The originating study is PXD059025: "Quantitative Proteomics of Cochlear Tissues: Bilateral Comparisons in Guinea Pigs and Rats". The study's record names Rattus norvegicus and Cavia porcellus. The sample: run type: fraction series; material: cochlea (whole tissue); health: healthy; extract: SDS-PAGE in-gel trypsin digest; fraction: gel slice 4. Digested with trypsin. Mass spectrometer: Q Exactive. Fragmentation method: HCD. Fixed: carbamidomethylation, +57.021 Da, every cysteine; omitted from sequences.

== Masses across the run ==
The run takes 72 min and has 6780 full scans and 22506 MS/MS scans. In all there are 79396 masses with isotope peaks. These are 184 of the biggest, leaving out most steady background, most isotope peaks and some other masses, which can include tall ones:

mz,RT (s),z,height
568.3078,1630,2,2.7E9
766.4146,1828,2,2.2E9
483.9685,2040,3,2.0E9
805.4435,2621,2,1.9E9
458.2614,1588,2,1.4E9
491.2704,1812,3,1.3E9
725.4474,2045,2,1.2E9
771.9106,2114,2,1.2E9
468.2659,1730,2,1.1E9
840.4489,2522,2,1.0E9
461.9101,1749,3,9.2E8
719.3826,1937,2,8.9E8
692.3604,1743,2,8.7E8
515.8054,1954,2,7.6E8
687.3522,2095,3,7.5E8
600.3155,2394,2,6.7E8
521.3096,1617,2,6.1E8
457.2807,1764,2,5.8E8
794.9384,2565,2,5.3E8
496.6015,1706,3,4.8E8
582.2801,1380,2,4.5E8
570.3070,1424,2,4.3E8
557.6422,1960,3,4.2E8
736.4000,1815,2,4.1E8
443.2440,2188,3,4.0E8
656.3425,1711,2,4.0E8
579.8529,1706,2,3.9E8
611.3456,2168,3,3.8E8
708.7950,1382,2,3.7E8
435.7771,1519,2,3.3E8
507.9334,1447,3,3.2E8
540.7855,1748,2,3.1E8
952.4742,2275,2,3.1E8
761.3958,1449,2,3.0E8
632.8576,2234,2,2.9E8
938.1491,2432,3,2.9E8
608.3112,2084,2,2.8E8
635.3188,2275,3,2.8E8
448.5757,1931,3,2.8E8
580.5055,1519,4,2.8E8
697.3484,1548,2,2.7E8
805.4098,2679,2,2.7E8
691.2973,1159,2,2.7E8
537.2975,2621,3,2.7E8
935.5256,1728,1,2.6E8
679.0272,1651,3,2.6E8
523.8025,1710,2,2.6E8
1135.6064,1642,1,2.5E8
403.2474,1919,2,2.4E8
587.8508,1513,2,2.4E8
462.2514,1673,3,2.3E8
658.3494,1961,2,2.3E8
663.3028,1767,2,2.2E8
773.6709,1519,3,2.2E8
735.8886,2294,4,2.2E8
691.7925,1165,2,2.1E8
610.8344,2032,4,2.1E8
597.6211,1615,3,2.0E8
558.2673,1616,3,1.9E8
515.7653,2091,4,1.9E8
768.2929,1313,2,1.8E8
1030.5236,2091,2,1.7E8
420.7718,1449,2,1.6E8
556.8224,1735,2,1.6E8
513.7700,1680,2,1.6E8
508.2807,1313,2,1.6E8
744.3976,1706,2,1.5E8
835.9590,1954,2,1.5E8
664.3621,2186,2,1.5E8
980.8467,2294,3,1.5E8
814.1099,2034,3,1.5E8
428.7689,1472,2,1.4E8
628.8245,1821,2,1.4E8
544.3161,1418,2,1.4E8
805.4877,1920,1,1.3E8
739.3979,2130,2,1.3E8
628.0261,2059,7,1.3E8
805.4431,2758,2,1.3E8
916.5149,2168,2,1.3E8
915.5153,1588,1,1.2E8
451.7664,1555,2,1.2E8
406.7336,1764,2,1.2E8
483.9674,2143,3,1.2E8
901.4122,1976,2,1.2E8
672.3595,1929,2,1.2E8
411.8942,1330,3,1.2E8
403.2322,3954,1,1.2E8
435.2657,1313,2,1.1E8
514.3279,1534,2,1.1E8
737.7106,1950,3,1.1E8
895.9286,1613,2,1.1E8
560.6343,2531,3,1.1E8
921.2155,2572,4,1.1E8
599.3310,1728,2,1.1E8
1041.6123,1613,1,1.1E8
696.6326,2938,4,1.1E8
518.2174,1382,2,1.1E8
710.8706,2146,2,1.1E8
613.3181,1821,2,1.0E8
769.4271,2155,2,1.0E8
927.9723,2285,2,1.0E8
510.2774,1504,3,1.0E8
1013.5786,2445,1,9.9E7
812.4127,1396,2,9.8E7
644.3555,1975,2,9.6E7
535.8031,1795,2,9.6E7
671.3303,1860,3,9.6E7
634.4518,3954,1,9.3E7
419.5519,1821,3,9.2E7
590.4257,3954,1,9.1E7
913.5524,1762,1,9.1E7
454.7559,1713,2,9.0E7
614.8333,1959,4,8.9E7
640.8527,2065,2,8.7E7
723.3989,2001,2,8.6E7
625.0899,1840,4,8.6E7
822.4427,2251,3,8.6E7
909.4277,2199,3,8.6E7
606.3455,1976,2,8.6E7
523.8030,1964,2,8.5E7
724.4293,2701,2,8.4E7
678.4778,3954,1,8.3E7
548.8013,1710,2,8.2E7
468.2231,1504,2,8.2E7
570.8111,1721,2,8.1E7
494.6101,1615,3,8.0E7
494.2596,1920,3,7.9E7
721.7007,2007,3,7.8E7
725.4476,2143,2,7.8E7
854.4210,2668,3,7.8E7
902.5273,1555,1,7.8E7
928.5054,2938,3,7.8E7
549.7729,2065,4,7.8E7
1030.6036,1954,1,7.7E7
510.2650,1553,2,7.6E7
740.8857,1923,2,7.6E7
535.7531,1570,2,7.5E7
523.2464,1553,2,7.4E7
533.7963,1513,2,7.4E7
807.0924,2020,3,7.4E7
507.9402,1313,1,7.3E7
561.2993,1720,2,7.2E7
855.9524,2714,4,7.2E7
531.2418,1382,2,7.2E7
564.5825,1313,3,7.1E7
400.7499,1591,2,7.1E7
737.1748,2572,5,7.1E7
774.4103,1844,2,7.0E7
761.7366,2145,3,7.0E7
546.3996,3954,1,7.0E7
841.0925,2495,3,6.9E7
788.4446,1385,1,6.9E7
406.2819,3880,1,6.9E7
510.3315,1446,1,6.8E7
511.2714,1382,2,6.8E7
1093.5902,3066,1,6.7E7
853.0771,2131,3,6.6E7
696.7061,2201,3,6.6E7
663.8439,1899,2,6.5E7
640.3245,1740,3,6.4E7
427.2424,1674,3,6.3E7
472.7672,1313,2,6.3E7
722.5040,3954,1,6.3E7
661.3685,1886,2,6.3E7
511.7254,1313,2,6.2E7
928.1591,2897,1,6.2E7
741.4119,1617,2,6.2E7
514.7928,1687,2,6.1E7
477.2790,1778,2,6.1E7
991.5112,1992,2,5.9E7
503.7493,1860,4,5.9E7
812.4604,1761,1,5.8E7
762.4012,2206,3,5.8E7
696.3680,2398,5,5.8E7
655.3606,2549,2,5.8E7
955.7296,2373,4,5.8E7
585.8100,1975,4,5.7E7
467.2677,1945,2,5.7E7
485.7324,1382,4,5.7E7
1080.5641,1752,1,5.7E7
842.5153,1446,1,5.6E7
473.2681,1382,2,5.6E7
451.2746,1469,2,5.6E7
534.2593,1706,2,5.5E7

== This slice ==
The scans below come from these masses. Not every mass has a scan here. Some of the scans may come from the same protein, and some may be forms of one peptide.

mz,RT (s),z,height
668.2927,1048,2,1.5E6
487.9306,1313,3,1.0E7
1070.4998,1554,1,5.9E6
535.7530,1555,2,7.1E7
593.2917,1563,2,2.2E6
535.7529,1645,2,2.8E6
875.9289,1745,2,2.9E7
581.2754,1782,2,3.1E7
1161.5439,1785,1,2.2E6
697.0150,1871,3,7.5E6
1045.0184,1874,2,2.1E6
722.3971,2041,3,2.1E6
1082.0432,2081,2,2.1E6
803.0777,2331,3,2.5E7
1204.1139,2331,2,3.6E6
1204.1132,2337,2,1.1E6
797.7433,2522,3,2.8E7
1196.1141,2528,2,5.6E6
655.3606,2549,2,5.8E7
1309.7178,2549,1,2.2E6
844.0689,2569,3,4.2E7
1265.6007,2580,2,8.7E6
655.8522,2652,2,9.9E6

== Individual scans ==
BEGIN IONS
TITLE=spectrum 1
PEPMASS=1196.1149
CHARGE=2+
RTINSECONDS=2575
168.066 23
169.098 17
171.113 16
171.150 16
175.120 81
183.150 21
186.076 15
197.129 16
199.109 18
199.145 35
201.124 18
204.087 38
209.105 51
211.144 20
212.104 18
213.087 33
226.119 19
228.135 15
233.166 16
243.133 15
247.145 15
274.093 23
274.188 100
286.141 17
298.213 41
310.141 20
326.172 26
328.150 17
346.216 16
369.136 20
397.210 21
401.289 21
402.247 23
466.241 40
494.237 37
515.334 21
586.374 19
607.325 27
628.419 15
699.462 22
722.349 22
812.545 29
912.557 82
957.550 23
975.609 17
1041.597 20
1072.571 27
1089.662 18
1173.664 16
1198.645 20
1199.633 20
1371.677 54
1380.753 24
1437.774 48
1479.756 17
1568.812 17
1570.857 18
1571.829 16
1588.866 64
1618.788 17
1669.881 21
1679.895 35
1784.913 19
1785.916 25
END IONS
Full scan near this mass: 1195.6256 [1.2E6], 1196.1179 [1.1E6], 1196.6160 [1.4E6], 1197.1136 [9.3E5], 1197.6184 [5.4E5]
Fragment annotation:
  171.113 b2+
  175.120 y1+
  226.119 int(GPA)
  274.188 y2+
  286.141 b3+
  298.213 int(LAL)
  466.241 a5+
  494.237 b5+
  607.325 b6+
  722.349 b7+
  1380.753 y12+
  1437.774 y13+
  1568.812 y14+
  1669.881 y15+
  1784.913 y16+
  1785.916 y16+ M+1
Peptide matches:
1. VADAHLDTMGPATVYYLALDVR 0.90

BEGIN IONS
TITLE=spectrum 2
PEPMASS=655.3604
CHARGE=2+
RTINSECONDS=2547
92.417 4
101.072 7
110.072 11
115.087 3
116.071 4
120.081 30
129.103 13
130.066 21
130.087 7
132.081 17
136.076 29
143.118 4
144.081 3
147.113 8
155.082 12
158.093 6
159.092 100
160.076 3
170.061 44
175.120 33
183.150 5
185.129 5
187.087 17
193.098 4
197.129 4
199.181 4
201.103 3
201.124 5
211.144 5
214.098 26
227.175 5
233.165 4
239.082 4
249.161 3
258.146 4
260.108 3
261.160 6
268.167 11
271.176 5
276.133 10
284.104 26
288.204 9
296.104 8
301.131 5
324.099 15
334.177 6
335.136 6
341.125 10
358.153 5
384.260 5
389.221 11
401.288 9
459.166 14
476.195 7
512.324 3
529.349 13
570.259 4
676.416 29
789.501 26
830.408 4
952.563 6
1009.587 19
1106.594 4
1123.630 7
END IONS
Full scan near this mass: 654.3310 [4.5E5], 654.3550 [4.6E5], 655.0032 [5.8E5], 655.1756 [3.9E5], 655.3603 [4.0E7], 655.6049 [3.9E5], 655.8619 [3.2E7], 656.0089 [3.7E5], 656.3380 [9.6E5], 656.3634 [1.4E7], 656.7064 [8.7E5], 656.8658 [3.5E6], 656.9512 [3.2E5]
Fragment annotation:
  101.072 imm. Q
  120.081 imm. F
  136.076 imm. Y
  158.093 y1-NH3+
  159.092 imm. W
  175.120 y1+
  199.181 int(LL-CO)
  227.175 int(LL)
  233.165 int(LF-CO)
  261.160 int(LF)
  271.176 y2-NH3+
  276.133 int(FQ)
  284.104 b2-NH3+
  288.204 y2+
  301.131 b2+
  334.177 int(GYL)
  335.136 int(NGY)
  341.125 b3-NH3+
  358.153 b3+
  384.260 y3-NH3+
  389.221 int(LFQ)
  401.288 y3+
  512.324 y4-NH3+
  529.349 y4+
  676.416 y5+
  789.501 y6+
  952.563 y7+
  1009.587 y8+
  1106.594 y9-NH3+
  1123.630 y9+
Peptide matches:
1. WNGYLFQLLR 0.99

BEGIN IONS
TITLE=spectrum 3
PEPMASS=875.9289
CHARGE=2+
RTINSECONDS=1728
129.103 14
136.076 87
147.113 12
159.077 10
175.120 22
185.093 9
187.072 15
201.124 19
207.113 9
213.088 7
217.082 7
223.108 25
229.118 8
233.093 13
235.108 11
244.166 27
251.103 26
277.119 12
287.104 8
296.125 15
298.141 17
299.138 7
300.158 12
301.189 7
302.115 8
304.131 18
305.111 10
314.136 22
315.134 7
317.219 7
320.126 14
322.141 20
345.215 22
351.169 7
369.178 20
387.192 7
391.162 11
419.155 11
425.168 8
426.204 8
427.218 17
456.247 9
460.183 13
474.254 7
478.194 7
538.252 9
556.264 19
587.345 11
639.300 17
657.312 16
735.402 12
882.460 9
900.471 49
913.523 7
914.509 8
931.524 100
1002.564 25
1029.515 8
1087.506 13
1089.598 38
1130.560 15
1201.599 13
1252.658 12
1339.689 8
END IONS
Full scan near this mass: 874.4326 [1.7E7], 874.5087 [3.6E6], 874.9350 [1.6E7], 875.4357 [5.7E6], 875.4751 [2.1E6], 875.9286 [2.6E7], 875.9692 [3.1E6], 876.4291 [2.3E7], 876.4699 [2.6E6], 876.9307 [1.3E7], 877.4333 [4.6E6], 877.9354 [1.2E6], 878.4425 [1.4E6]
Fragment annotation:
  129.103 y1-H2O+
  136.076 imm. Y
  147.113 y1+
  159.077 a2+
  187.072 b2+
  244.166 y2+
  296.125 int(EPS-H2O)
  300.158 b3+
  314.136 int(EPS)
  345.215 y3+
  369.178 b4-H2O+
  387.192 b4+
  427.218 int(PSEL)
  456.247 y4-H2O+
  474.254 y4+
  556.264 int(PSELE)
  587.345 y5+
  657.312 int(PSELET)
  882.460 y8-H2O+
  900.471 y8+
  1029.515 y9+
  1130.560 y10+
  1201.599 y11+
Peptide matches:
1. ADLSYATEPSELETPK 0.99
Likely also present: SAYSSYSAPVSSSLSVR [z=2] - y1+ 175.120, b3+ 322.141, y7+ 735.402, y9+ 931.524, y10+ 1002.564, y11+ 1089.598, y12+ 1252.658, y13+ 1339.689

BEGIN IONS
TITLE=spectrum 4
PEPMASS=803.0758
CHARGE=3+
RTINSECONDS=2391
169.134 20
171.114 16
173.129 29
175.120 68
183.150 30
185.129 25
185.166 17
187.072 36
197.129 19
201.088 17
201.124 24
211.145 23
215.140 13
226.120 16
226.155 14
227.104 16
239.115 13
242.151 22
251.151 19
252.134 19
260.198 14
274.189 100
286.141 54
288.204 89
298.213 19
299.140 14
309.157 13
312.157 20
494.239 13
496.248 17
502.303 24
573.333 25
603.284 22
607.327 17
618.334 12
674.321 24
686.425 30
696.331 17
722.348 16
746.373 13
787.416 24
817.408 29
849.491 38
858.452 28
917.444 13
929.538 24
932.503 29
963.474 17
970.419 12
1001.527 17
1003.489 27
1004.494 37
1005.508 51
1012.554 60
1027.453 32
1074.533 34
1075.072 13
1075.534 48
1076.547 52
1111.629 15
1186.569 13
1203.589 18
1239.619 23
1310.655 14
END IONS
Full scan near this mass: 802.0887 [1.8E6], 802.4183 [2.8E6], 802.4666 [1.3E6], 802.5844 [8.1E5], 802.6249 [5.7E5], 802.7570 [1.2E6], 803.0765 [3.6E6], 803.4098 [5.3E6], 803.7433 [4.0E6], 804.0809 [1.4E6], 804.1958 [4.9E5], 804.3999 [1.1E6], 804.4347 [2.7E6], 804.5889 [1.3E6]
Against scan 1, this peptide measures about 15.99 Da heavier. Recurring here: scan 1's b2+, b3+, b5+, b6+, b7+, y1+ and y2+.
Fragment annotation:
  171.114 b2+
  175.120 y1+
  226.120 int(GPA)
  274.189 y2+
  286.141 b3+
  298.213 int(LAL)
  494.239 b5+
  502.303 y4+
  573.333 y5+
  607.327 b6+
  686.425 y6+
  722.348 b7+
  746.373 y20+++
  849.491 y7+
  970.419 b9+
  1012.554 y8+
  1027.453 b10+
  1111.629 y9+
Peptide matches:
1. VADAHLDTM[Oxidation]GPATVYYLALDVR 0.99

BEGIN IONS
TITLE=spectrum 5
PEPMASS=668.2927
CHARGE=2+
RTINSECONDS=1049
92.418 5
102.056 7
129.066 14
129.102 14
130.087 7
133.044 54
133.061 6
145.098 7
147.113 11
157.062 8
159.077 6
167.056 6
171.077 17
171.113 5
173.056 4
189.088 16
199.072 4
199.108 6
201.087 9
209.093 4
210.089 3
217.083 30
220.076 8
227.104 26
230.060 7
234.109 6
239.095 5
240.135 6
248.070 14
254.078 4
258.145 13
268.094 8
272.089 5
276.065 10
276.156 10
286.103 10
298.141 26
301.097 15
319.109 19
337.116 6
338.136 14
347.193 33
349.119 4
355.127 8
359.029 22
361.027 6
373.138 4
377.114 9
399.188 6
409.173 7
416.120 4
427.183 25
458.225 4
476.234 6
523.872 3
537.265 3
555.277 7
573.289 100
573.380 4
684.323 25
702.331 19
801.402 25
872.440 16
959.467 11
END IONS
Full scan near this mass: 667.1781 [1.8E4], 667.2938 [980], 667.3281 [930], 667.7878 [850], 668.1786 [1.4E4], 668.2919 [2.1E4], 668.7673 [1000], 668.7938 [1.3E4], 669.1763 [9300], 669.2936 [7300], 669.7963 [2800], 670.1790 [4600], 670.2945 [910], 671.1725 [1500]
Fragment annotation:
  102.056 imm. E
  129.102 y1-H2O+
  130.087 y1-NH3+
  133.044 imm. C(cam)
  147.113 y1+
  159.077 int(SA)
  171.113 int(AV)
  189.088 a2+
  199.072 b2-H2O+
  199.108 int(EP-CO)
  201.087 int(EA)
  209.093 int(EP-H2O)
  217.083 b2+
  220.076 int(CS-CO)
  227.104 int(EP)
  230.060 int(CS-H2O)
  248.070 int(CS)
  258.145 y2-H2O+
  276.065 int(DC)
  276.156 y2+
  298.141 int(PEA)
  301.097 int(CSA-H2O)
  319.109 int(CSA)
  347.193 y3+
  349.119 a3+
  377.114 b3+
  427.183 int(EPEA)
  458.225 y4-H2O+
  476.234 y4+
  555.277 y5-H2O+
  573.289 y5+
  684.323 y6-H2O+
  702.331 y6+
  801.402 y7+
  872.440 y8+
  959.467 y9+
Peptide matches:
1. TDCSAVEPEAEK 0.99

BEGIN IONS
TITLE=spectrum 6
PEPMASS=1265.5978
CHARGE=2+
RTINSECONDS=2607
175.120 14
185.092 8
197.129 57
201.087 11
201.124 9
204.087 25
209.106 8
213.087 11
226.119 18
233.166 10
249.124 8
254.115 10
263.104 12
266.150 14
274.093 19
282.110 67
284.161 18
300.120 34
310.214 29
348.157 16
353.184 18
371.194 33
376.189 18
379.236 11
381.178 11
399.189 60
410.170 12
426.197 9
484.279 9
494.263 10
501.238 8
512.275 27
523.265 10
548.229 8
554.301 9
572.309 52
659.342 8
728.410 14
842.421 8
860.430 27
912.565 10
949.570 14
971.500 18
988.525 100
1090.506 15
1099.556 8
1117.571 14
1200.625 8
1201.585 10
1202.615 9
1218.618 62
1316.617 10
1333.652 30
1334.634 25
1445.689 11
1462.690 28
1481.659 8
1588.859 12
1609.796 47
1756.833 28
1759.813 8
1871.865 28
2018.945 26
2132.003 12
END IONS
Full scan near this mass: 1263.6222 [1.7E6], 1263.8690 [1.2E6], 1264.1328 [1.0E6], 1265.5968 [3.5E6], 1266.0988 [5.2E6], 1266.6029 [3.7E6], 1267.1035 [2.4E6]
Fragment annotation:
  185.092 int(SP)
  197.129 int(PV)
  201.087 int(AE)
  226.119 int(PQ)
  263.104 int(FD)
  266.150 int(SPV-H2O)
  282.110 b3-H2O+
  284.161 int(SPV)
  300.120 b3+
  310.214 int(PVL)
  371.194 a4+
  376.189 int(LFD)
  381.178 b4-H2O+
  399.189 b4+
  484.279 a5+
  494.263 b5-H2O+
  512.275 b5+
  554.301 y5-H2O+
  572.309 y5+
  659.342 b6+
  728.410 y6+
  971.500 y8-NH3+
  988.525 y8+
  1099.556 y9-H2O+
  1117.571 y9+
  1200.625 y10-H2O+
  1201.585 y10-NH3+
  1218.618 y10+
  1316.617 y11-NH3+
  1333.652 y11+
  1462.690 y12+
  1756.833 y14+
  1871.865 y15+
  2018.945 y16+
  2132.003 y17+
Peptide matches:
1. DSPVLFDFFEDTEPYRPQAEK 0.99

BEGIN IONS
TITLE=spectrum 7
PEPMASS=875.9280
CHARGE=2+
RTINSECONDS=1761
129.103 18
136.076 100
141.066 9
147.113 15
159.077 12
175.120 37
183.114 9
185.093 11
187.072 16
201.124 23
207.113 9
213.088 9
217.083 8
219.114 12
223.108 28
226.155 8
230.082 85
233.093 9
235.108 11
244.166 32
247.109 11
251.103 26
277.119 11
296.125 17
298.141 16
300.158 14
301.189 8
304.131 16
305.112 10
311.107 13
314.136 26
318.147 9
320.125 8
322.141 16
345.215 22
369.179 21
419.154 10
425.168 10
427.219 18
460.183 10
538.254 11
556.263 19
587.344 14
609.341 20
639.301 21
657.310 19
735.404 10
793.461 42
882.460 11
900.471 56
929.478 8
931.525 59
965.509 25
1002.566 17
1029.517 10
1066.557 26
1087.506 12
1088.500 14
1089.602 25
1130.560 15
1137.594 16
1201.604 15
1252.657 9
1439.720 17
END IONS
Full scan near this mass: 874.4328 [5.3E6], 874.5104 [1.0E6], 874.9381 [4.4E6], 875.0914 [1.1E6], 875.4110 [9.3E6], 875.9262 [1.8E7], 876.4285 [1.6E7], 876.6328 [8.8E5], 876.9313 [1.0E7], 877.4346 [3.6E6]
The same precursor as scan 3. The peaks in common include scan 3's y1+, y2+, y3+, y5+, y8+, y9+, y10+ and y11+.
Fragment annotation:
  129.103 y1-H2O+
  136.076 imm. Y
  147.113 y1+
  159.077 a2+
  187.072 b2+
  226.155 y2-H2O+
  244.166 y2+
  296.125 int(EPS-H2O)
  300.158 b3+
  304.131 int(SYA-H2O)
  314.136 int(EPS)
  322.141 int(SYA)
  345.215 y3+
  369.179 b4-H2O+
  427.219 int(PSEL)
  556.263 int(PSELE)
  587.344 y5+
  657.310 int(PSELET)
  882.460 y8-H2O+
  900.471 y8+
  1029.517 y9+
  1130.560 y10+
  1201.604 y11+
Peptide matches:
1. ADLSYATEPSELETPK 0.99
Likely also present: YM[Oxidation]SGGTATGDAISFTVR [z=2] - y1+ 175.120, b2+ 311.107, y5+ 609.341, y7+ 793.461, y9+ 965.509, y10+ 1066.557, y11+ 1137.594, y15+ 1439.720

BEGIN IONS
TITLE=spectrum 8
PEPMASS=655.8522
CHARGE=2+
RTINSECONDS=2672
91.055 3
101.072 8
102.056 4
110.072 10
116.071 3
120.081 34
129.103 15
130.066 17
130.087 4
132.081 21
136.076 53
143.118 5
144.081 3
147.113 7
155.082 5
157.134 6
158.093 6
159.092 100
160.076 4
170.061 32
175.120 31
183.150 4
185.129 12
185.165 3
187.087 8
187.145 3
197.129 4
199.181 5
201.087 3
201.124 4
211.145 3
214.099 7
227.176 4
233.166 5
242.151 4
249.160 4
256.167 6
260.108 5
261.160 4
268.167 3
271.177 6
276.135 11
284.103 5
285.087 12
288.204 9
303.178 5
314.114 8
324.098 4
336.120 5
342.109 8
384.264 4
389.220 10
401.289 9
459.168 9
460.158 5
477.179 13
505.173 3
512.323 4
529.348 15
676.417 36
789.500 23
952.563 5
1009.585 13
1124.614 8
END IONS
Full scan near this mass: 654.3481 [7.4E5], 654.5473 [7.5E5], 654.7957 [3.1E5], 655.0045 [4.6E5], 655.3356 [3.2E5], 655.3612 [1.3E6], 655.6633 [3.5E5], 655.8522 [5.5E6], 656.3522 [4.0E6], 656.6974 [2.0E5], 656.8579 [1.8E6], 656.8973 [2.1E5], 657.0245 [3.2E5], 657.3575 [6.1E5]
Against scan 2, the neutral mass is about 0.98 Da heavier. Shared peaks include that scan's y1+, y2+, y3+, y4+, y5+, y6+, y7+ and y8+. Shifted by that mass: that scan's y9+ to 1124.614.
Fragment annotation:
  101.072 imm. Q
  120.081 imm. F
  136.076 imm. Y
  158.093 y1-NH3+
  159.092 imm. W
  175.120 y1+
  199.181 int(LL-CO)
  227.176 int(LL)
  233.166 int(LF-CO)
  242.151 int(QL)
  261.160 int(LF)
  271.177 y2-NH3+
  276.135 int(FQ)
  284.103 b2-H2O+
  285.087 b2-NH3+
  288.204 y2+
  336.120 int(N[Deamidated]GY)
  342.109 b3-NH3+
  384.264 y3-NH3+
  389.220 int(LFQ)
  401.289 y3+
  505.173 b4-NH3+
  512.323 y4-NH3+
  529.348 y4+
  676.417 y5+
  789.500 y6+
  952.563 y7+
  1009.585 y8+
  1124.614 y9+
Peptide matches:
1. WN[Deamidated]GYLFQLLR 0.99

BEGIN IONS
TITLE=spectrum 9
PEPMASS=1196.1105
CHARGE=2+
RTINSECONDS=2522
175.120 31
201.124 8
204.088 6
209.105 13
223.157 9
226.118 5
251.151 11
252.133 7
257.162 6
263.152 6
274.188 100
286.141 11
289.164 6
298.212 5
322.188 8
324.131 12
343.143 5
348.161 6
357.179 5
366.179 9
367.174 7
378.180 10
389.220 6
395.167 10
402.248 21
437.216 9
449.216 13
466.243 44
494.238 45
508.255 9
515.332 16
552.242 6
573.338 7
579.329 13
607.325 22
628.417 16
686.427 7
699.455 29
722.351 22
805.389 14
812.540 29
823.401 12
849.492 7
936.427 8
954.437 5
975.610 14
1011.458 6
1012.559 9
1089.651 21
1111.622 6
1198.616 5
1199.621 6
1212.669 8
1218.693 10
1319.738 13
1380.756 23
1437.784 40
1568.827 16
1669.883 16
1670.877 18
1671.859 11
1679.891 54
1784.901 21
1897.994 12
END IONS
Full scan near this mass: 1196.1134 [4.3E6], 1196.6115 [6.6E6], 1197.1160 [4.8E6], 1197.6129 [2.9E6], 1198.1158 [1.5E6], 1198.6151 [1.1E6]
Same precursor as scan 1. The peaks in common include scan 1's b7+, y1+, y2+, y12+, y13+, y14+, y15+ and y16+.
Fragment annotation:
  175.120 y1+
  201.124 int(TV)
  209.105 int(AH)
  223.157 int(HL-CO)
  226.118 int(GPA)
  251.151 int(HL)
  257.162 y2-NH3+
  274.188 y2+
  286.141 b3+
  298.212 int(LAL)
  322.188 int(AHL)
  324.131 int(DAH)
  357.179 b4+
  366.179 int(HLD)
  389.220 y3+
  395.167 int(ADAH)
  437.216 int(DAHL)
  466.243 a5+
  494.238 b5+
  573.338 y5+
  579.329 a6+
  607.325 b6+
  686.427 y6+
  722.351 b7+
  805.389 b8-H2O+
  823.401 b8+
  849.492 y7+
  936.427 b9-H2O+
  954.437 b9+
  1011.458 b10+
  1012.559 y8+
  1111.622 y9+
  1212.669 y10+
  1380.756 y12+
  1437.784 y13+
  1568.827 y14+
  1669.883 y15+
  1670.877 y15+ M+1
  1784.901 y16+
  1897.994 y17+
Peptide matches:
1. VADAHLDTMGPATVYYLALDVR 0.99

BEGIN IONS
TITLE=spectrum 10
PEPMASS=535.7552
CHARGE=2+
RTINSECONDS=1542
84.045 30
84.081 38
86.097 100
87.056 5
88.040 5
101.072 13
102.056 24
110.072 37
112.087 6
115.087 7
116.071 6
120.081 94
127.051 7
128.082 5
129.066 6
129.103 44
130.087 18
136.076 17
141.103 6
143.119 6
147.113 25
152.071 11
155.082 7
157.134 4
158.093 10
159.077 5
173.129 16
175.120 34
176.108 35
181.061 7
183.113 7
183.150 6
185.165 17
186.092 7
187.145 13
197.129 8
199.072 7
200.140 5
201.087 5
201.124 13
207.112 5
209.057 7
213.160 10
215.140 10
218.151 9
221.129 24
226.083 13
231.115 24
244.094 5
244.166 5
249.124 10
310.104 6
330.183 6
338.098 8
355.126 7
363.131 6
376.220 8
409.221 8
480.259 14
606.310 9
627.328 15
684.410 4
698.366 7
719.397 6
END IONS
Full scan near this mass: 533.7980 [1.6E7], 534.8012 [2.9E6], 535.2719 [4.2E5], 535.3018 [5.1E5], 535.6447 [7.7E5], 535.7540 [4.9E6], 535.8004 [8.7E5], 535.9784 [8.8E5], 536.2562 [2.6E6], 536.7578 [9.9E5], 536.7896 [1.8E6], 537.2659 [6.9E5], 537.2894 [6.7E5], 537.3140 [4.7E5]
Fragment annotation:
  84.045 imm. E-H2O
  87.056 imm. N
  102.056 a1+
  112.087 imm. R-NH3
  120.081 imm. F
  158.093 y1-NH3+
  175.120 y1+
  226.083 b2-H2O+
  244.094 b2+
  355.126 b3-H2O+
  409.221 y3+
  480.259 y4+
  627.328 y5+
  698.366 y6+
Peptide matches:
1. ENEAFASFR 0.99

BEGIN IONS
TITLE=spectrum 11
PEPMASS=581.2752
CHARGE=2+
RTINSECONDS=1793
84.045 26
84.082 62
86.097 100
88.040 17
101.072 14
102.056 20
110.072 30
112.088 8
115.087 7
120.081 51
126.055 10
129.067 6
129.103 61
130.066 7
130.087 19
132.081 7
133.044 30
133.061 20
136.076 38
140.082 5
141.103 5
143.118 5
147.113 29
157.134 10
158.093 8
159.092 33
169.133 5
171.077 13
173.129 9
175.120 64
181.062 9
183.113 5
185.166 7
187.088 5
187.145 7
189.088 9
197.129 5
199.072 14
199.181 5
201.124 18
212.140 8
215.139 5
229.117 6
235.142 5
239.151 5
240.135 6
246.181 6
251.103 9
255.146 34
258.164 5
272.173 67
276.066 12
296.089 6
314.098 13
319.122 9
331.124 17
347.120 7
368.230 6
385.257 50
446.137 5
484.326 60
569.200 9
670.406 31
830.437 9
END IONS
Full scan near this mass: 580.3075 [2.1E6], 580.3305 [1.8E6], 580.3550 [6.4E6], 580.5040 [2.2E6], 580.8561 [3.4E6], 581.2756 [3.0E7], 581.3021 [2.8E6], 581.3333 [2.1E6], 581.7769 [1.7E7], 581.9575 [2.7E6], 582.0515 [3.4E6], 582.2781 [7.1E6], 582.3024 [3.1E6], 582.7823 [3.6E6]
Fragment annotation:
  84.045 imm. E-H2O
  86.097 imm. L/I
  88.040 imm. D
  102.056 a1+
  112.088 imm. R-NH3
  133.044 imm. C(cam)
  158.093 y1-NH3+
  159.092 imm. W
  175.120 y1+
  189.088 a2+
  199.072 b2-H2O+
  255.146 y2-NH3+
  272.173 y2+
  276.066 int(DC)
  314.098 b3-H2O+
  319.122 int(CW-CO)
  347.120 int(CW)
  368.230 y3-NH3+
  385.257 y3+
  484.326 y4+
  670.406 y5+
  830.437 y6+
Peptide matches:
1. ESDCWVLPR 0.99

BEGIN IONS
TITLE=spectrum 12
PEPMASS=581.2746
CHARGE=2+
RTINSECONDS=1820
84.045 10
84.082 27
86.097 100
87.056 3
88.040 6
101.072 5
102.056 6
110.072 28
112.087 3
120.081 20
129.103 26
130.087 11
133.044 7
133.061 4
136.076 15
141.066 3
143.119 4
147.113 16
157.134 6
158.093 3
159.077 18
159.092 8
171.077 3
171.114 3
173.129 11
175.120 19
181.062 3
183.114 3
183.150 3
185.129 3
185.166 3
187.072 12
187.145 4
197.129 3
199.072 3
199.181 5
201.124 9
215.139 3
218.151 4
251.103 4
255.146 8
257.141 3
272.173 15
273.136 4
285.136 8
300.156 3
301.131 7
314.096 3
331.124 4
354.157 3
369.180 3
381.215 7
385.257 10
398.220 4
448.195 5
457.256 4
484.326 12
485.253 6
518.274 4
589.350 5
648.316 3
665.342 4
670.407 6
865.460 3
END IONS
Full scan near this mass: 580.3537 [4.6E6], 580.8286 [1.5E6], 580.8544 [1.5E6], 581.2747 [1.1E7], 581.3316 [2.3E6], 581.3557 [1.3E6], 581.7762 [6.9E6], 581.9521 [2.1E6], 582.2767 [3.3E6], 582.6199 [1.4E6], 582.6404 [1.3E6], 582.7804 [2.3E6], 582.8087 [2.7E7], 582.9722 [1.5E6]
Same precursor as scan 11 and at about the same time. Shared peaks include that scan's y1+, y2+, y3+, y4+ and y5+.
Fragment annotation:
  84.045 imm. E-H2O
  86.097 imm. L/I
  88.040 imm. D
  102.056 a1+
  112.087 imm. R-NH3
  133.044 imm. C(cam)
  158.093 y1-NH3+
  159.092 imm. W
  175.120 y1+
  199.072 b2-H2O+
  255.146 y2-NH3+
  272.173 y2+
  314.096 b3-H2O+
  385.257 y3+
  484.326 y4+
  670.407 y5+
Peptide matches:
1. ESDCWVLPR 0.99

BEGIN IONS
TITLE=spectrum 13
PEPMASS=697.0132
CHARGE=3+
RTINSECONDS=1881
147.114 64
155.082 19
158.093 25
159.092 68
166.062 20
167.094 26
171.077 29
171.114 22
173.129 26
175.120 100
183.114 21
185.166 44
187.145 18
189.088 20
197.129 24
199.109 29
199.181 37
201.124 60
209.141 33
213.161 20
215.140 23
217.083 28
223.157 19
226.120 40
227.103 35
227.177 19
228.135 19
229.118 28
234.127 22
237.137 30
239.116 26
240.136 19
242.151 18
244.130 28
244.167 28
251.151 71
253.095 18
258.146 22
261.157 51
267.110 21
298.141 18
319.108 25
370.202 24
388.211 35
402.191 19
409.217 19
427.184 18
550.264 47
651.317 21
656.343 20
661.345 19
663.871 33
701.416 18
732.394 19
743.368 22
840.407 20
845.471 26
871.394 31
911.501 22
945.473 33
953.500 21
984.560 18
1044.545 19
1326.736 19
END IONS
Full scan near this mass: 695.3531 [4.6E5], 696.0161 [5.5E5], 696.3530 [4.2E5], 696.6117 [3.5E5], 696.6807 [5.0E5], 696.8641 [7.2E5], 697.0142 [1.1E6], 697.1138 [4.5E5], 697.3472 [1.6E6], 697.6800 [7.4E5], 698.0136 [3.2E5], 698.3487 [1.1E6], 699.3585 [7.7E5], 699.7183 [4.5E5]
Relative to scan 5, the neutral mass is about 753.45 Da heavier. Recurring here: scan 5's b2+ and y1+. Moved by the same mass: that scan's y5+ to 1326.736 (y12+ here).
Fragment annotation:
  147.114 y1+
  189.088 a2+
  217.083 b2+
  244.130 y2-NH3+
  244.167 y4++
  261.157 y2+
  663.871 y12++
  701.416 y6+
  1326.736 y12+
Peptide matches:
1. TDCSAVEPEAEKAVDLINK 0.90
Likely also present: LHHVSSLAWLDEHTLVTTSHDASVK [z=4] - b2+ 251.151, b3+ 388.211, y6+ 656.343, b6+ 661.345, y7+ 743.368, b8+ 845.471, y9+ 945.473

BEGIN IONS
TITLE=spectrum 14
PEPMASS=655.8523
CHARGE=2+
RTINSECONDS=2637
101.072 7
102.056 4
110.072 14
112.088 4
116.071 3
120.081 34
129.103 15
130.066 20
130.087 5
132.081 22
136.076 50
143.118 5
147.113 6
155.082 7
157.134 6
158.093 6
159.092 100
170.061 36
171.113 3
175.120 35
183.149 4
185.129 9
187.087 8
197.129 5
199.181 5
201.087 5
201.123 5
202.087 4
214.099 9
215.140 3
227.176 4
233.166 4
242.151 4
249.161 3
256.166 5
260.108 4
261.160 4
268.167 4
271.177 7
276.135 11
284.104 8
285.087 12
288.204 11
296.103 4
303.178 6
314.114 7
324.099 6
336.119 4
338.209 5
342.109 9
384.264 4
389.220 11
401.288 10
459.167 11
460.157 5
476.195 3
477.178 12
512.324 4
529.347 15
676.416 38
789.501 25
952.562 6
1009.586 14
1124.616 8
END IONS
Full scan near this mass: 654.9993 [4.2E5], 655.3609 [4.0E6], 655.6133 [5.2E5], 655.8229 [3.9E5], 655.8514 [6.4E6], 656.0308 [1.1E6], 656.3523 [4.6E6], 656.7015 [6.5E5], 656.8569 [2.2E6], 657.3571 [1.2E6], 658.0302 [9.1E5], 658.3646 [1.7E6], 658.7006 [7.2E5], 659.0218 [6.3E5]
The same precursor as scan 8. The peaks in common include that scan's y2+, y3+, y4+, y5+, y6+, y7+, y8+ and y9+.
Fragment annotation:
  101.072 imm. Q
  112.088 imm. R-NH3
  120.081 imm. F
  136.076 imm. Y
  158.093 y1-NH3+
  159.092 imm. W
  175.120 y1+
  199.181 int(LL-CO)
  227.176 int(LL)
  233.166 int(LF-CO)
  242.151 int(QL)
  261.160 int(LF)
  271.177 y2-NH3+
  276.135 int(FQ)
  284.104 b2-H2O+
  285.087 b2-NH3+
  288.204 y2+
  336.119 int(N[Deamidated]GY)
  342.109 b3-NH3+
  384.264 y3-NH3+
  389.220 int(LFQ)
  401.288 y3+
  512.324 y4-NH3+
  529.347 y4+
  676.416 y5+
  789.501 y6+
  952.562 y7+
  1009.586 y8+
  1124.616 y9+
Peptide matches:
1. WN[Deamidated]GYLFQLLR 0.99

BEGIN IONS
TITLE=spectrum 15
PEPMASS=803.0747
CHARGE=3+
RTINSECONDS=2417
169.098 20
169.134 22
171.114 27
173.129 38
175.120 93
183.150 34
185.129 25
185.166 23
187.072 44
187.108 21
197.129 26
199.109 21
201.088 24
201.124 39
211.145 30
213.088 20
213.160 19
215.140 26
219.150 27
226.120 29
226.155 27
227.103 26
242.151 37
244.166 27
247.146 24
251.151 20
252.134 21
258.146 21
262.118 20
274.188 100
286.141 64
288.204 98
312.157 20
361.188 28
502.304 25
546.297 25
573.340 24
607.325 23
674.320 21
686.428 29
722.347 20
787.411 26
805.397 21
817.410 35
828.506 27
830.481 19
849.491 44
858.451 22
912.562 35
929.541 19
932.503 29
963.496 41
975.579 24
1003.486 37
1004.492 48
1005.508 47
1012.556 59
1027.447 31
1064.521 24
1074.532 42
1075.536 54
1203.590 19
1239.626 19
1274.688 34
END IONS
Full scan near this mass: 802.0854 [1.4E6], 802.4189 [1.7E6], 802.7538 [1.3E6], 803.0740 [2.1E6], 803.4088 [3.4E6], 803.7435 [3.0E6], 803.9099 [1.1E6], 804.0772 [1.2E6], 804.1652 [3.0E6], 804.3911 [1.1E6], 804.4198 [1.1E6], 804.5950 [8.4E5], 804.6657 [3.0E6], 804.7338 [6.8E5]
The same precursor as scan 4 and at about the same time. Recurring here: scan 4's b10+, y1+, y2+, y4+, y5+, y6+, y7+ and y8+.
Fragment annotation:
  171.114 b2+
  175.120 y1+
  226.120 int(GPA)
  258.146 a3+
  274.188 y2+
  286.141 b3+
  502.304 y4+
  573.340 y5+
  607.325 b6+
  686.428 y6+
  722.347 b7+
  805.397 b8-H2O+
  849.491 y7+
  1012.556 y8+
  1027.447 b10+
Peptide matches:
1. VADAHLDTM[Oxidation]GPATVYYLALDVR 0.99

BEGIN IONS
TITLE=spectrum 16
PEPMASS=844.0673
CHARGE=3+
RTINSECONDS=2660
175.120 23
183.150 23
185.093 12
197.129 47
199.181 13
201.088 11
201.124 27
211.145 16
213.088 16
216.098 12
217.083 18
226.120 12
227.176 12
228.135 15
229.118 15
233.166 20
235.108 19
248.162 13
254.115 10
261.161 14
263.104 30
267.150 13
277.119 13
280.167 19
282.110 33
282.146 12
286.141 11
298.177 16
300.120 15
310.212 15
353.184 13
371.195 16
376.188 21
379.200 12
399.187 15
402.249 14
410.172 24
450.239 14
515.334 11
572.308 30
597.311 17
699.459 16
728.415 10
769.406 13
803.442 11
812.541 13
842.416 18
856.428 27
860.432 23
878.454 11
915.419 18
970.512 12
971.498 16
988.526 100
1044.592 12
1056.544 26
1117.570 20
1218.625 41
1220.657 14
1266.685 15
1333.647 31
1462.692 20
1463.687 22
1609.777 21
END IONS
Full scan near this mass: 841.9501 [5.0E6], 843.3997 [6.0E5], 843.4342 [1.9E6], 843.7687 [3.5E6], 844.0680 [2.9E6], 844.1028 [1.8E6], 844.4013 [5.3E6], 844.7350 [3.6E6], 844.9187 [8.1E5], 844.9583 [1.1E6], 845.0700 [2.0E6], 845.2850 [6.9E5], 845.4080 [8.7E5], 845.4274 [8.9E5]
Same neutral mass as scan 6, in a different charge state. Recurring here: that scan's b4+, y5+, y6+, y8+, y9+, y10+, y11+ and y12+.
Fragment annotation:
  282.110 b3-H2O+
  300.120 b3+
  310.212 int(PVL)
  371.195 a4+
  376.188 int(LFD)
  399.187 b4+
  410.172 int(FDF)
  572.308 y5+
  728.415 y6+
  970.512 y8-H2O+
  971.498 y8-NH3+
  988.526 y8+
  1117.570 y9+
  1218.625 y10+
  1333.647 y11+
  1462.692 y12+
  1463.687 y12+ M+1
  1609.777 y13+
Peptide matches:
1. DSPVLFDFFEDTEPYRPQAEK 0.99

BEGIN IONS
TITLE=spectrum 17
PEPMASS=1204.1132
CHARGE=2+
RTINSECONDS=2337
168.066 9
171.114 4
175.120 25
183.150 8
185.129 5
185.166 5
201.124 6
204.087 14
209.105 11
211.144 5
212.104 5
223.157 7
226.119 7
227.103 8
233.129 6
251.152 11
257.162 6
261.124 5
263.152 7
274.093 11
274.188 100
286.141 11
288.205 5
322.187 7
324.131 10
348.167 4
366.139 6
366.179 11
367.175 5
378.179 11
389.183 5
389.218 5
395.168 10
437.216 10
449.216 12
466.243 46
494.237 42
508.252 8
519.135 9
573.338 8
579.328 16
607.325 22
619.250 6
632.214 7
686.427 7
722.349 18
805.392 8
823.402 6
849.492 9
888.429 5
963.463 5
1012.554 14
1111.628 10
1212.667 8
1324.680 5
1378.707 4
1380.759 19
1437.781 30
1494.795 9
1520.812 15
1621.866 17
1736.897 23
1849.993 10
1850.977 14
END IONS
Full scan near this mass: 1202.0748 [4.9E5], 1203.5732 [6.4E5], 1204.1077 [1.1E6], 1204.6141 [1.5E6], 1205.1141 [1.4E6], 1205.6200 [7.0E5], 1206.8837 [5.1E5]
Same neutral mass as scan 4, at another charge. The peaks in common include scan 4's b7+, y1+, y2+, y5+, y6+, y7+, y8+ and y9+.
Fragment annotation:
  171.114 b2+
  175.120 y1+
  185.129 int(LA)
  201.124 int(TV)
  209.105 int(AH)
  223.157 int(HL-CO)
  226.119 int(GPA)
  251.152 int(HL)
  257.162 y2-NH3+
  274.188 y2+
  286.141 b3+
  322.187 int(AHL)
  324.131 int(DAH)
  366.179 int(HLD)
  389.218 y3+
  395.168 int(ADAH)
  437.216 int(DAHL)
  466.243 a5+
  494.237 b5+
  573.338 y5+
  579.328 a6+
  607.325 b6+
  686.427 y6+
  722.349 b7+
  805.392 b8-H2O+
  823.402 b8+
  849.492 y7+
  963.463 b10-CH4SO+
  1012.554 y8+
  1111.628 y9+
  1212.667 y10+
  1380.759 y12+
  1437.781 y13+
  1520.812 y14-CH4SO+
  1621.866 y15-CH4SO+
  1736.897 y16-CH4SO+
Peptide matches:
1. VADAHLDTM[Oxidation]GPATVYYLALDVR 0.99

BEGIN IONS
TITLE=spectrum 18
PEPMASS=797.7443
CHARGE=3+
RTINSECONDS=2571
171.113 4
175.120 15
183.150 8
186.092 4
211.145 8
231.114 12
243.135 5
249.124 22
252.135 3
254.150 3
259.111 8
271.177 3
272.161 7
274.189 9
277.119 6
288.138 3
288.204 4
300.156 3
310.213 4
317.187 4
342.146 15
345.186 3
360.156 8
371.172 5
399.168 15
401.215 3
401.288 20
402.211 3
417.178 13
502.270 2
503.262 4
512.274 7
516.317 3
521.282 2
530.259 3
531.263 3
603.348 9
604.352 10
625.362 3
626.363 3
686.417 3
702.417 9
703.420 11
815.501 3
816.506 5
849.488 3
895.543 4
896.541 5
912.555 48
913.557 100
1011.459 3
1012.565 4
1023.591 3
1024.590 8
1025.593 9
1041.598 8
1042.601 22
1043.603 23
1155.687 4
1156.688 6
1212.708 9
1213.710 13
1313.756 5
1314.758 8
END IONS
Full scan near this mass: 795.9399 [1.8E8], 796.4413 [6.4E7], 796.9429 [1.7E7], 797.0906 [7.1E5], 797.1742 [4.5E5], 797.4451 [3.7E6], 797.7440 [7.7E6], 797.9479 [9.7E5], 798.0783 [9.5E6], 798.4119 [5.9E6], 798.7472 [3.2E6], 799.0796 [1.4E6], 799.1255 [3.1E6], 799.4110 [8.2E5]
The same neutral mass as scan 1, in a different charge state and at about the same time. Shared peaks include scan 1's b2+, y1+ and y2+.
Fragment annotation:
  171.113 b2+
  175.120 y1+
  274.189 y2+
  686.417 y6+
  849.488 y7+
  1011.459 b10+
Peptide matches:
1. VADAHLDTMGPATVYYLALDVR 0.90

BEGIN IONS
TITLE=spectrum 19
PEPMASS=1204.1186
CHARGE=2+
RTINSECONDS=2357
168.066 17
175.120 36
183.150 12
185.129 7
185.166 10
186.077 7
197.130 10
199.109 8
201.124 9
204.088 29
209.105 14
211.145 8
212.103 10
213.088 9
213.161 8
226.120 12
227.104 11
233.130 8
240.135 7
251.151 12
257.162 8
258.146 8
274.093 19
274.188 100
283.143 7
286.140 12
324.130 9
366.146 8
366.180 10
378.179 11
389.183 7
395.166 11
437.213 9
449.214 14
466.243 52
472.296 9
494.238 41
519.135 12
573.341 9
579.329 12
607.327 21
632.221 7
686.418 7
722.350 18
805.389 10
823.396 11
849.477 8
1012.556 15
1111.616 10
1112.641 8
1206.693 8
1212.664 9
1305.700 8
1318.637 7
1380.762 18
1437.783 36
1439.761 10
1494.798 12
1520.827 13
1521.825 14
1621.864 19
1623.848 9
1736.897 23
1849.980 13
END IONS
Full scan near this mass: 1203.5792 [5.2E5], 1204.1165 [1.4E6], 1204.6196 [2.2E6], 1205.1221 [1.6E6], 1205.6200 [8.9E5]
Same precursor as scan 17 and at about the same time. Recurring here: that scan's y5+, y6+, y7+, y8+, y9+, y10+, y12+ and y13+.
Fragment annotation:
  175.120 y1+
  185.129 int(LA)
  201.124 int(TV)
  209.105 int(AH)
  226.120 int(GPA)
  251.151 int(HL)
  257.162 y2-NH3+
  258.146 a3+
  274.188 y2+
  286.140 b3+
  324.130 int(DAH)
  366.180 int(HLD)
  395.166 int(ADAH)
  437.213 int(DAHL)
  466.243 a5+
  494.238 b5+
  573.341 y5+
  579.329 a6+
  607.327 b6+
  686.418 y6+
  722.350 b7+
  805.389 b8-H2O+
  823.396 b8+
  849.477 y7+
  1012.556 y8+
  1111.616 y9+
  1212.664 y10+
  1380.762 y12+
  1437.783 y13+
  1520.827 y14-CH4SO+
  1521.825 y14-CH4SO+ M+1
  1621.864 y15-CH4SO+
  1736.897 y16-CH4SO+
  1849.980 y17-CH4SO+
Peptide matches:
1. VADAHLDTM[Oxidation]GPATVYYLALDVR 0.99

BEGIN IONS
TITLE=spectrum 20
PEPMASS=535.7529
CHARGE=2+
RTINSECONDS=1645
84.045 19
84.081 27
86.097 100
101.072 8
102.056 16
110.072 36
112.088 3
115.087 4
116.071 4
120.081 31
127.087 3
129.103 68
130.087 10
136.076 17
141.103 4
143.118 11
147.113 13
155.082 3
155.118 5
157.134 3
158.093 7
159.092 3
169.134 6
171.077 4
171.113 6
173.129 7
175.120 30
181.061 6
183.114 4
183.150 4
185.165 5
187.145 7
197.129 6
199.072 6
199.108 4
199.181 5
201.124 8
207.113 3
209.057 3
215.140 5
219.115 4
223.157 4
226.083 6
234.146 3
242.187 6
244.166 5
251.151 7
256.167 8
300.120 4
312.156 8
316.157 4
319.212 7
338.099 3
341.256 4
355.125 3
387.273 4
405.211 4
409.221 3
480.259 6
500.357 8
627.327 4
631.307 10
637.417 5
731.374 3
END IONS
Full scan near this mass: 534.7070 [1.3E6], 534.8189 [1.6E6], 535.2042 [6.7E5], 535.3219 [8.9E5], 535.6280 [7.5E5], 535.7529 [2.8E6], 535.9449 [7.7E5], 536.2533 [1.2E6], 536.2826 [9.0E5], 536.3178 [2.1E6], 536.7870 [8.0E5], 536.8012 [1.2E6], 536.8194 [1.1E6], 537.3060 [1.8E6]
The same precursor as scan 10, but 2 min later. The peaks in common include that scan's y1+, y3+, y4+ and y5+.
Fragment annotation:
  84.045 imm. E-H2O
  102.056 a1+
  112.088 imm. R-NH3
  120.081 imm. F
  158.093 y1-NH3+
  175.120 y1+
  226.083 b2-H2O+
  355.125 b3-H2O+
  409.221 y3+
  480.259 y4+
  627.327 y5+
Peptide matches:
1. ENEAFASFR 0.99

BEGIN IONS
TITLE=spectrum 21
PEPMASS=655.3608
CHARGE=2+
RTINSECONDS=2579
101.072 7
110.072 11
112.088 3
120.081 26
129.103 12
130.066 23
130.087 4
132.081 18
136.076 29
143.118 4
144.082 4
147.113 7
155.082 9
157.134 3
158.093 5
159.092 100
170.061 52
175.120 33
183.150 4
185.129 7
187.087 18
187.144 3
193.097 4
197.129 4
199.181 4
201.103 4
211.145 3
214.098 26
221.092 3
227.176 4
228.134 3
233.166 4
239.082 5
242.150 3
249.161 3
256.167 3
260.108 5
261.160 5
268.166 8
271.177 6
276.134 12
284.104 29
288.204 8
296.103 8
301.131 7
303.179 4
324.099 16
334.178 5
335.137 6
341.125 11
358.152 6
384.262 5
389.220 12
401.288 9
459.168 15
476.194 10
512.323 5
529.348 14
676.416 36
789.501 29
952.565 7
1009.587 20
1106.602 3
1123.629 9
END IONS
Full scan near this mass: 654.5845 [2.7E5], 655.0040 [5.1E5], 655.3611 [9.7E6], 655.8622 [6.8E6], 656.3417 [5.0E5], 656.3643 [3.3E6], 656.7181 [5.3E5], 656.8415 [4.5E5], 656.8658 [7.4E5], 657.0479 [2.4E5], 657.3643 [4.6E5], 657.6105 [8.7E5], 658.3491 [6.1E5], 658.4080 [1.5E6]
Same precursor as scan 2. The peaks in common include that scan's y2+, y3+, y4+, y5+, y6+, y7+, y8+ and y9+.
Fragment annotation:
  101.072 imm. Q
  112.088 imm. R-NH3
  120.081 imm. F
  136.076 imm. Y
  158.093 y1-NH3+
  159.092 imm. W
  175.120 y1+
  193.097 int(GY-CO)
  199.181 int(LL-CO)
  221.092 int(GY)
  227.176 int(LL)
  233.166 int(LF-CO)
  242.150 int(QL)
  261.160 int(LF)
  271.177 y2-NH3+
  276.134 int(FQ)
  284.104 b2-NH3+
  288.204 y2+
  301.131 b2+
  334.178 int(GYL)
  335.137 int(NGY)
  341.125 b3-NH3+
  358.152 b3+
  384.262 y3-NH3+
  389.220 int(LFQ)
  401.288 y3+
  512.323 y4-NH3+
  529.348 y4+
  676.416 y5+
  789.501 y6+
  952.565 y7+
  1009.587 y8+
  1106.602 y9-NH3+
  1123.629 y9+
Peptide matches:
1. WNGYLFQLLR 0.99

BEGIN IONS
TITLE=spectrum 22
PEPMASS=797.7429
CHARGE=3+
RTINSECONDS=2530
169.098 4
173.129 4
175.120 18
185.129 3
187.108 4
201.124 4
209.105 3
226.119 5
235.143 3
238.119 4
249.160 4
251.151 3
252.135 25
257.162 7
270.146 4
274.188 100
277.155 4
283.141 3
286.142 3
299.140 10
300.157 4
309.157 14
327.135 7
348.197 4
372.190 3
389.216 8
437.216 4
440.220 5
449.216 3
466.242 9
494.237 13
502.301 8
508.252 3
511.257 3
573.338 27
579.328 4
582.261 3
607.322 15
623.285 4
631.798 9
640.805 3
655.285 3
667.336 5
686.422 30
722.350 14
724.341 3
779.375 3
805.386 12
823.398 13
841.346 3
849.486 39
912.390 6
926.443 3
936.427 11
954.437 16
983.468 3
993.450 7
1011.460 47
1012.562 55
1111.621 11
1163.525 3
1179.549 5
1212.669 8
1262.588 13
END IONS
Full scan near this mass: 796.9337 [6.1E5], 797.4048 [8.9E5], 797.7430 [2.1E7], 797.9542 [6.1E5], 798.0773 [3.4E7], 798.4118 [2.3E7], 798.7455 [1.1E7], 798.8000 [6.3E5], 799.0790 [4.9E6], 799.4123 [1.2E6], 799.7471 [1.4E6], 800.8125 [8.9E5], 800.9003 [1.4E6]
Same neutral mass as scan 9, in a different charge state and at about the same time. The peaks in common include that scan's y1+, y2+, y3+, y5+, y6+, y7+, y9+ and y10+.
Fragment annotation:
  169.098 int(PA)
  173.129 int(TV-CO)
  175.120 y1+
  185.129 int(LA)
  201.124 int(TV)
  209.105 int(AH)
  226.119 int(GPA)
  249.160 int(YL-CO)
  251.151 int(HL)
  252.135 int(PAT-H2O)
  257.162 y2-NH3+
  270.146 int(PAT)
  274.188 y2+
  277.155 int(YL)
  286.142 b3+
  299.140 int(YY-CO)
  300.157 int(ALD)
  327.135 int(YY)
  372.190 y3-NH3+
  389.216 y3+
  437.216 int(DAHL)
  440.220 int(YYL)
  466.242 a5+
  494.237 b5+
  502.301 y4+
  511.257 int(YYLA)
  573.338 y5+
  579.328 a6+
  607.322 b6+
  631.798 b13-H2O++
  640.805 b13++
  686.422 y6+
  722.350 b7+
  805.386 b8-H2O+
  823.398 b8+
  849.486 y7+
  926.443 a9+
  936.427 b9-H2O+
  954.437 b9+
  983.468 a10+
  993.450 b10-H2O+
  1011.460 b10+
  1111.621 y9+
  1179.549 b12+
  1212.669 y10+
  1262.588 b13-H2O+
Peptide matches:
1. VADAHLDTMGPATVYYLALDVR 0.99

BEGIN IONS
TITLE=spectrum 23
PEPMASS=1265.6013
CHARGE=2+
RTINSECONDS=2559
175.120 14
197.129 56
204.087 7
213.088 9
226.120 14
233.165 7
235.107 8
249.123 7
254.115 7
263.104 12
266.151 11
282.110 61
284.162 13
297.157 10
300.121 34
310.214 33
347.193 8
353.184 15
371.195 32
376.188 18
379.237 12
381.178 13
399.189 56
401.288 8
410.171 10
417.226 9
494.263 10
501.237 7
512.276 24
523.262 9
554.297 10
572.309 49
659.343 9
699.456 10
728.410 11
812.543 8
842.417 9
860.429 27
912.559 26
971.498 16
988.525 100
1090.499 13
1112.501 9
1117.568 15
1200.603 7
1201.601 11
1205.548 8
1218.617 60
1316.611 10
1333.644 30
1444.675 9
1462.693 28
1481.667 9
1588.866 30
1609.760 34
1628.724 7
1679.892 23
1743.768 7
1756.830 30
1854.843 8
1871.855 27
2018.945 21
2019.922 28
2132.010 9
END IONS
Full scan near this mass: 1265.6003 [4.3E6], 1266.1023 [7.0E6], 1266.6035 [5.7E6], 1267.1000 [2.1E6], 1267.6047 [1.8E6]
Same precursor as scan 6. Recurring here: scan 6's y8+, y9+, y10+, y11+, y12+, y14+, y15+ and y17+.
Fragment annotation:
  197.129 int(PV)
  226.120 int(PQ)
  235.107 int(FD-CO)
  263.104 int(FD)
  266.151 int(SPV-H2O)
  282.110 b3-H2O+
  284.162 int(SPV)
  297.157 int(PQA)
  300.121 b3+
  310.214 int(PVL)
  347.193 y3+
  371.195 a4+
  376.188 int(LFD)
  381.178 b4-H2O+
  399.189 b4+
  410.171 int(FDF)
  417.226 int(PYR)
  494.263 b5-H2O+
  512.276 b5+
  523.262 int(LFDF)
  554.297 y5-H2O+
  572.309 y5+
  659.343 b6+
  728.410 y6+
  971.498 y8-NH3+
  988.525 y8+
  1117.568 y9+
  1200.603 y10-H2O+
  1201.601 y10-NH3+
  1218.617 y10+
  1316.611 y11-NH3+
  1333.644 y11+
  1444.675 y12-H2O+
  1462.693 y12+
  1609.760 y13+
  1756.830 y14+
  1854.843 y15-NH3+
  1871.855 y15+
  2132.010 y17+
Peptide matches:
1. DSPVLFDFFEDTEPYRPQAEK 0.98

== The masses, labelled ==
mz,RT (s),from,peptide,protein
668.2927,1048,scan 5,TDCSAVEPEAEK,HRG
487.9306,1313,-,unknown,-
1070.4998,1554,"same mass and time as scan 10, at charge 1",ENEAFASFR,HRG
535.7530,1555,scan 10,ENEAFASFR,HRG
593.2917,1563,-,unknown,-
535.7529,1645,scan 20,ENEAFASFR,HRG
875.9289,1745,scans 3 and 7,ADLSYATEPSELETPK,HRG
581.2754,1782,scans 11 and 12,ESDCWVLPR,HRG
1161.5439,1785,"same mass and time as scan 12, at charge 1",ESDCWVLPR,HRG
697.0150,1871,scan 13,TDCSAVEPEAEKAVDLINK,HRG
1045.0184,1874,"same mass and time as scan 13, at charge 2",TDCSAVEPEAEKAVDLINK,HRG
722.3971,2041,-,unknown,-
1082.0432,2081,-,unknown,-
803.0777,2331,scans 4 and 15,VADAHLDTM[Oxidation]GPATVYYLALDVR,HRG
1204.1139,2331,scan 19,VADAHLDTM[Oxidation]GPATVYYLALDVR,HRG
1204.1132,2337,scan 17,VADAHLDTM[Oxidation]GPATVYYLALDVR,HRG
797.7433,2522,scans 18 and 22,VADAHLDTMGPATVYYLALDVR,HRG
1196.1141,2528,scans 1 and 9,VADAHLDTMGPATVYYLALDVR,HRG
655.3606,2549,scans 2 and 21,WNGYLFQLLR,HRG
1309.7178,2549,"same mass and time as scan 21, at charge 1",WNGYLFQLLR,HRG
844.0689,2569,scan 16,DSPVLFDFFEDTEPYRPQAEK,HRG
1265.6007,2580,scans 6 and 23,DSPVLFDFFEDTEPYRPQAEK,HRG
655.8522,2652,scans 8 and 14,WN[Deamidated]GYLFQLLR,HRG

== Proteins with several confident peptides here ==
- Scans 1, 2, 3, 4, 5, 6, 7, 8, 9, 10, 11, 12, 13, 14, 15, 16, 17, 18, 19, 20, 21, 22 and 23: 8 peptides of Histidine-rich glycoprotein (HRG, H0W2U2). These scans cover residues 33-51, 54-94, 145-165, 173-181 and 225-240 of its 467 residues.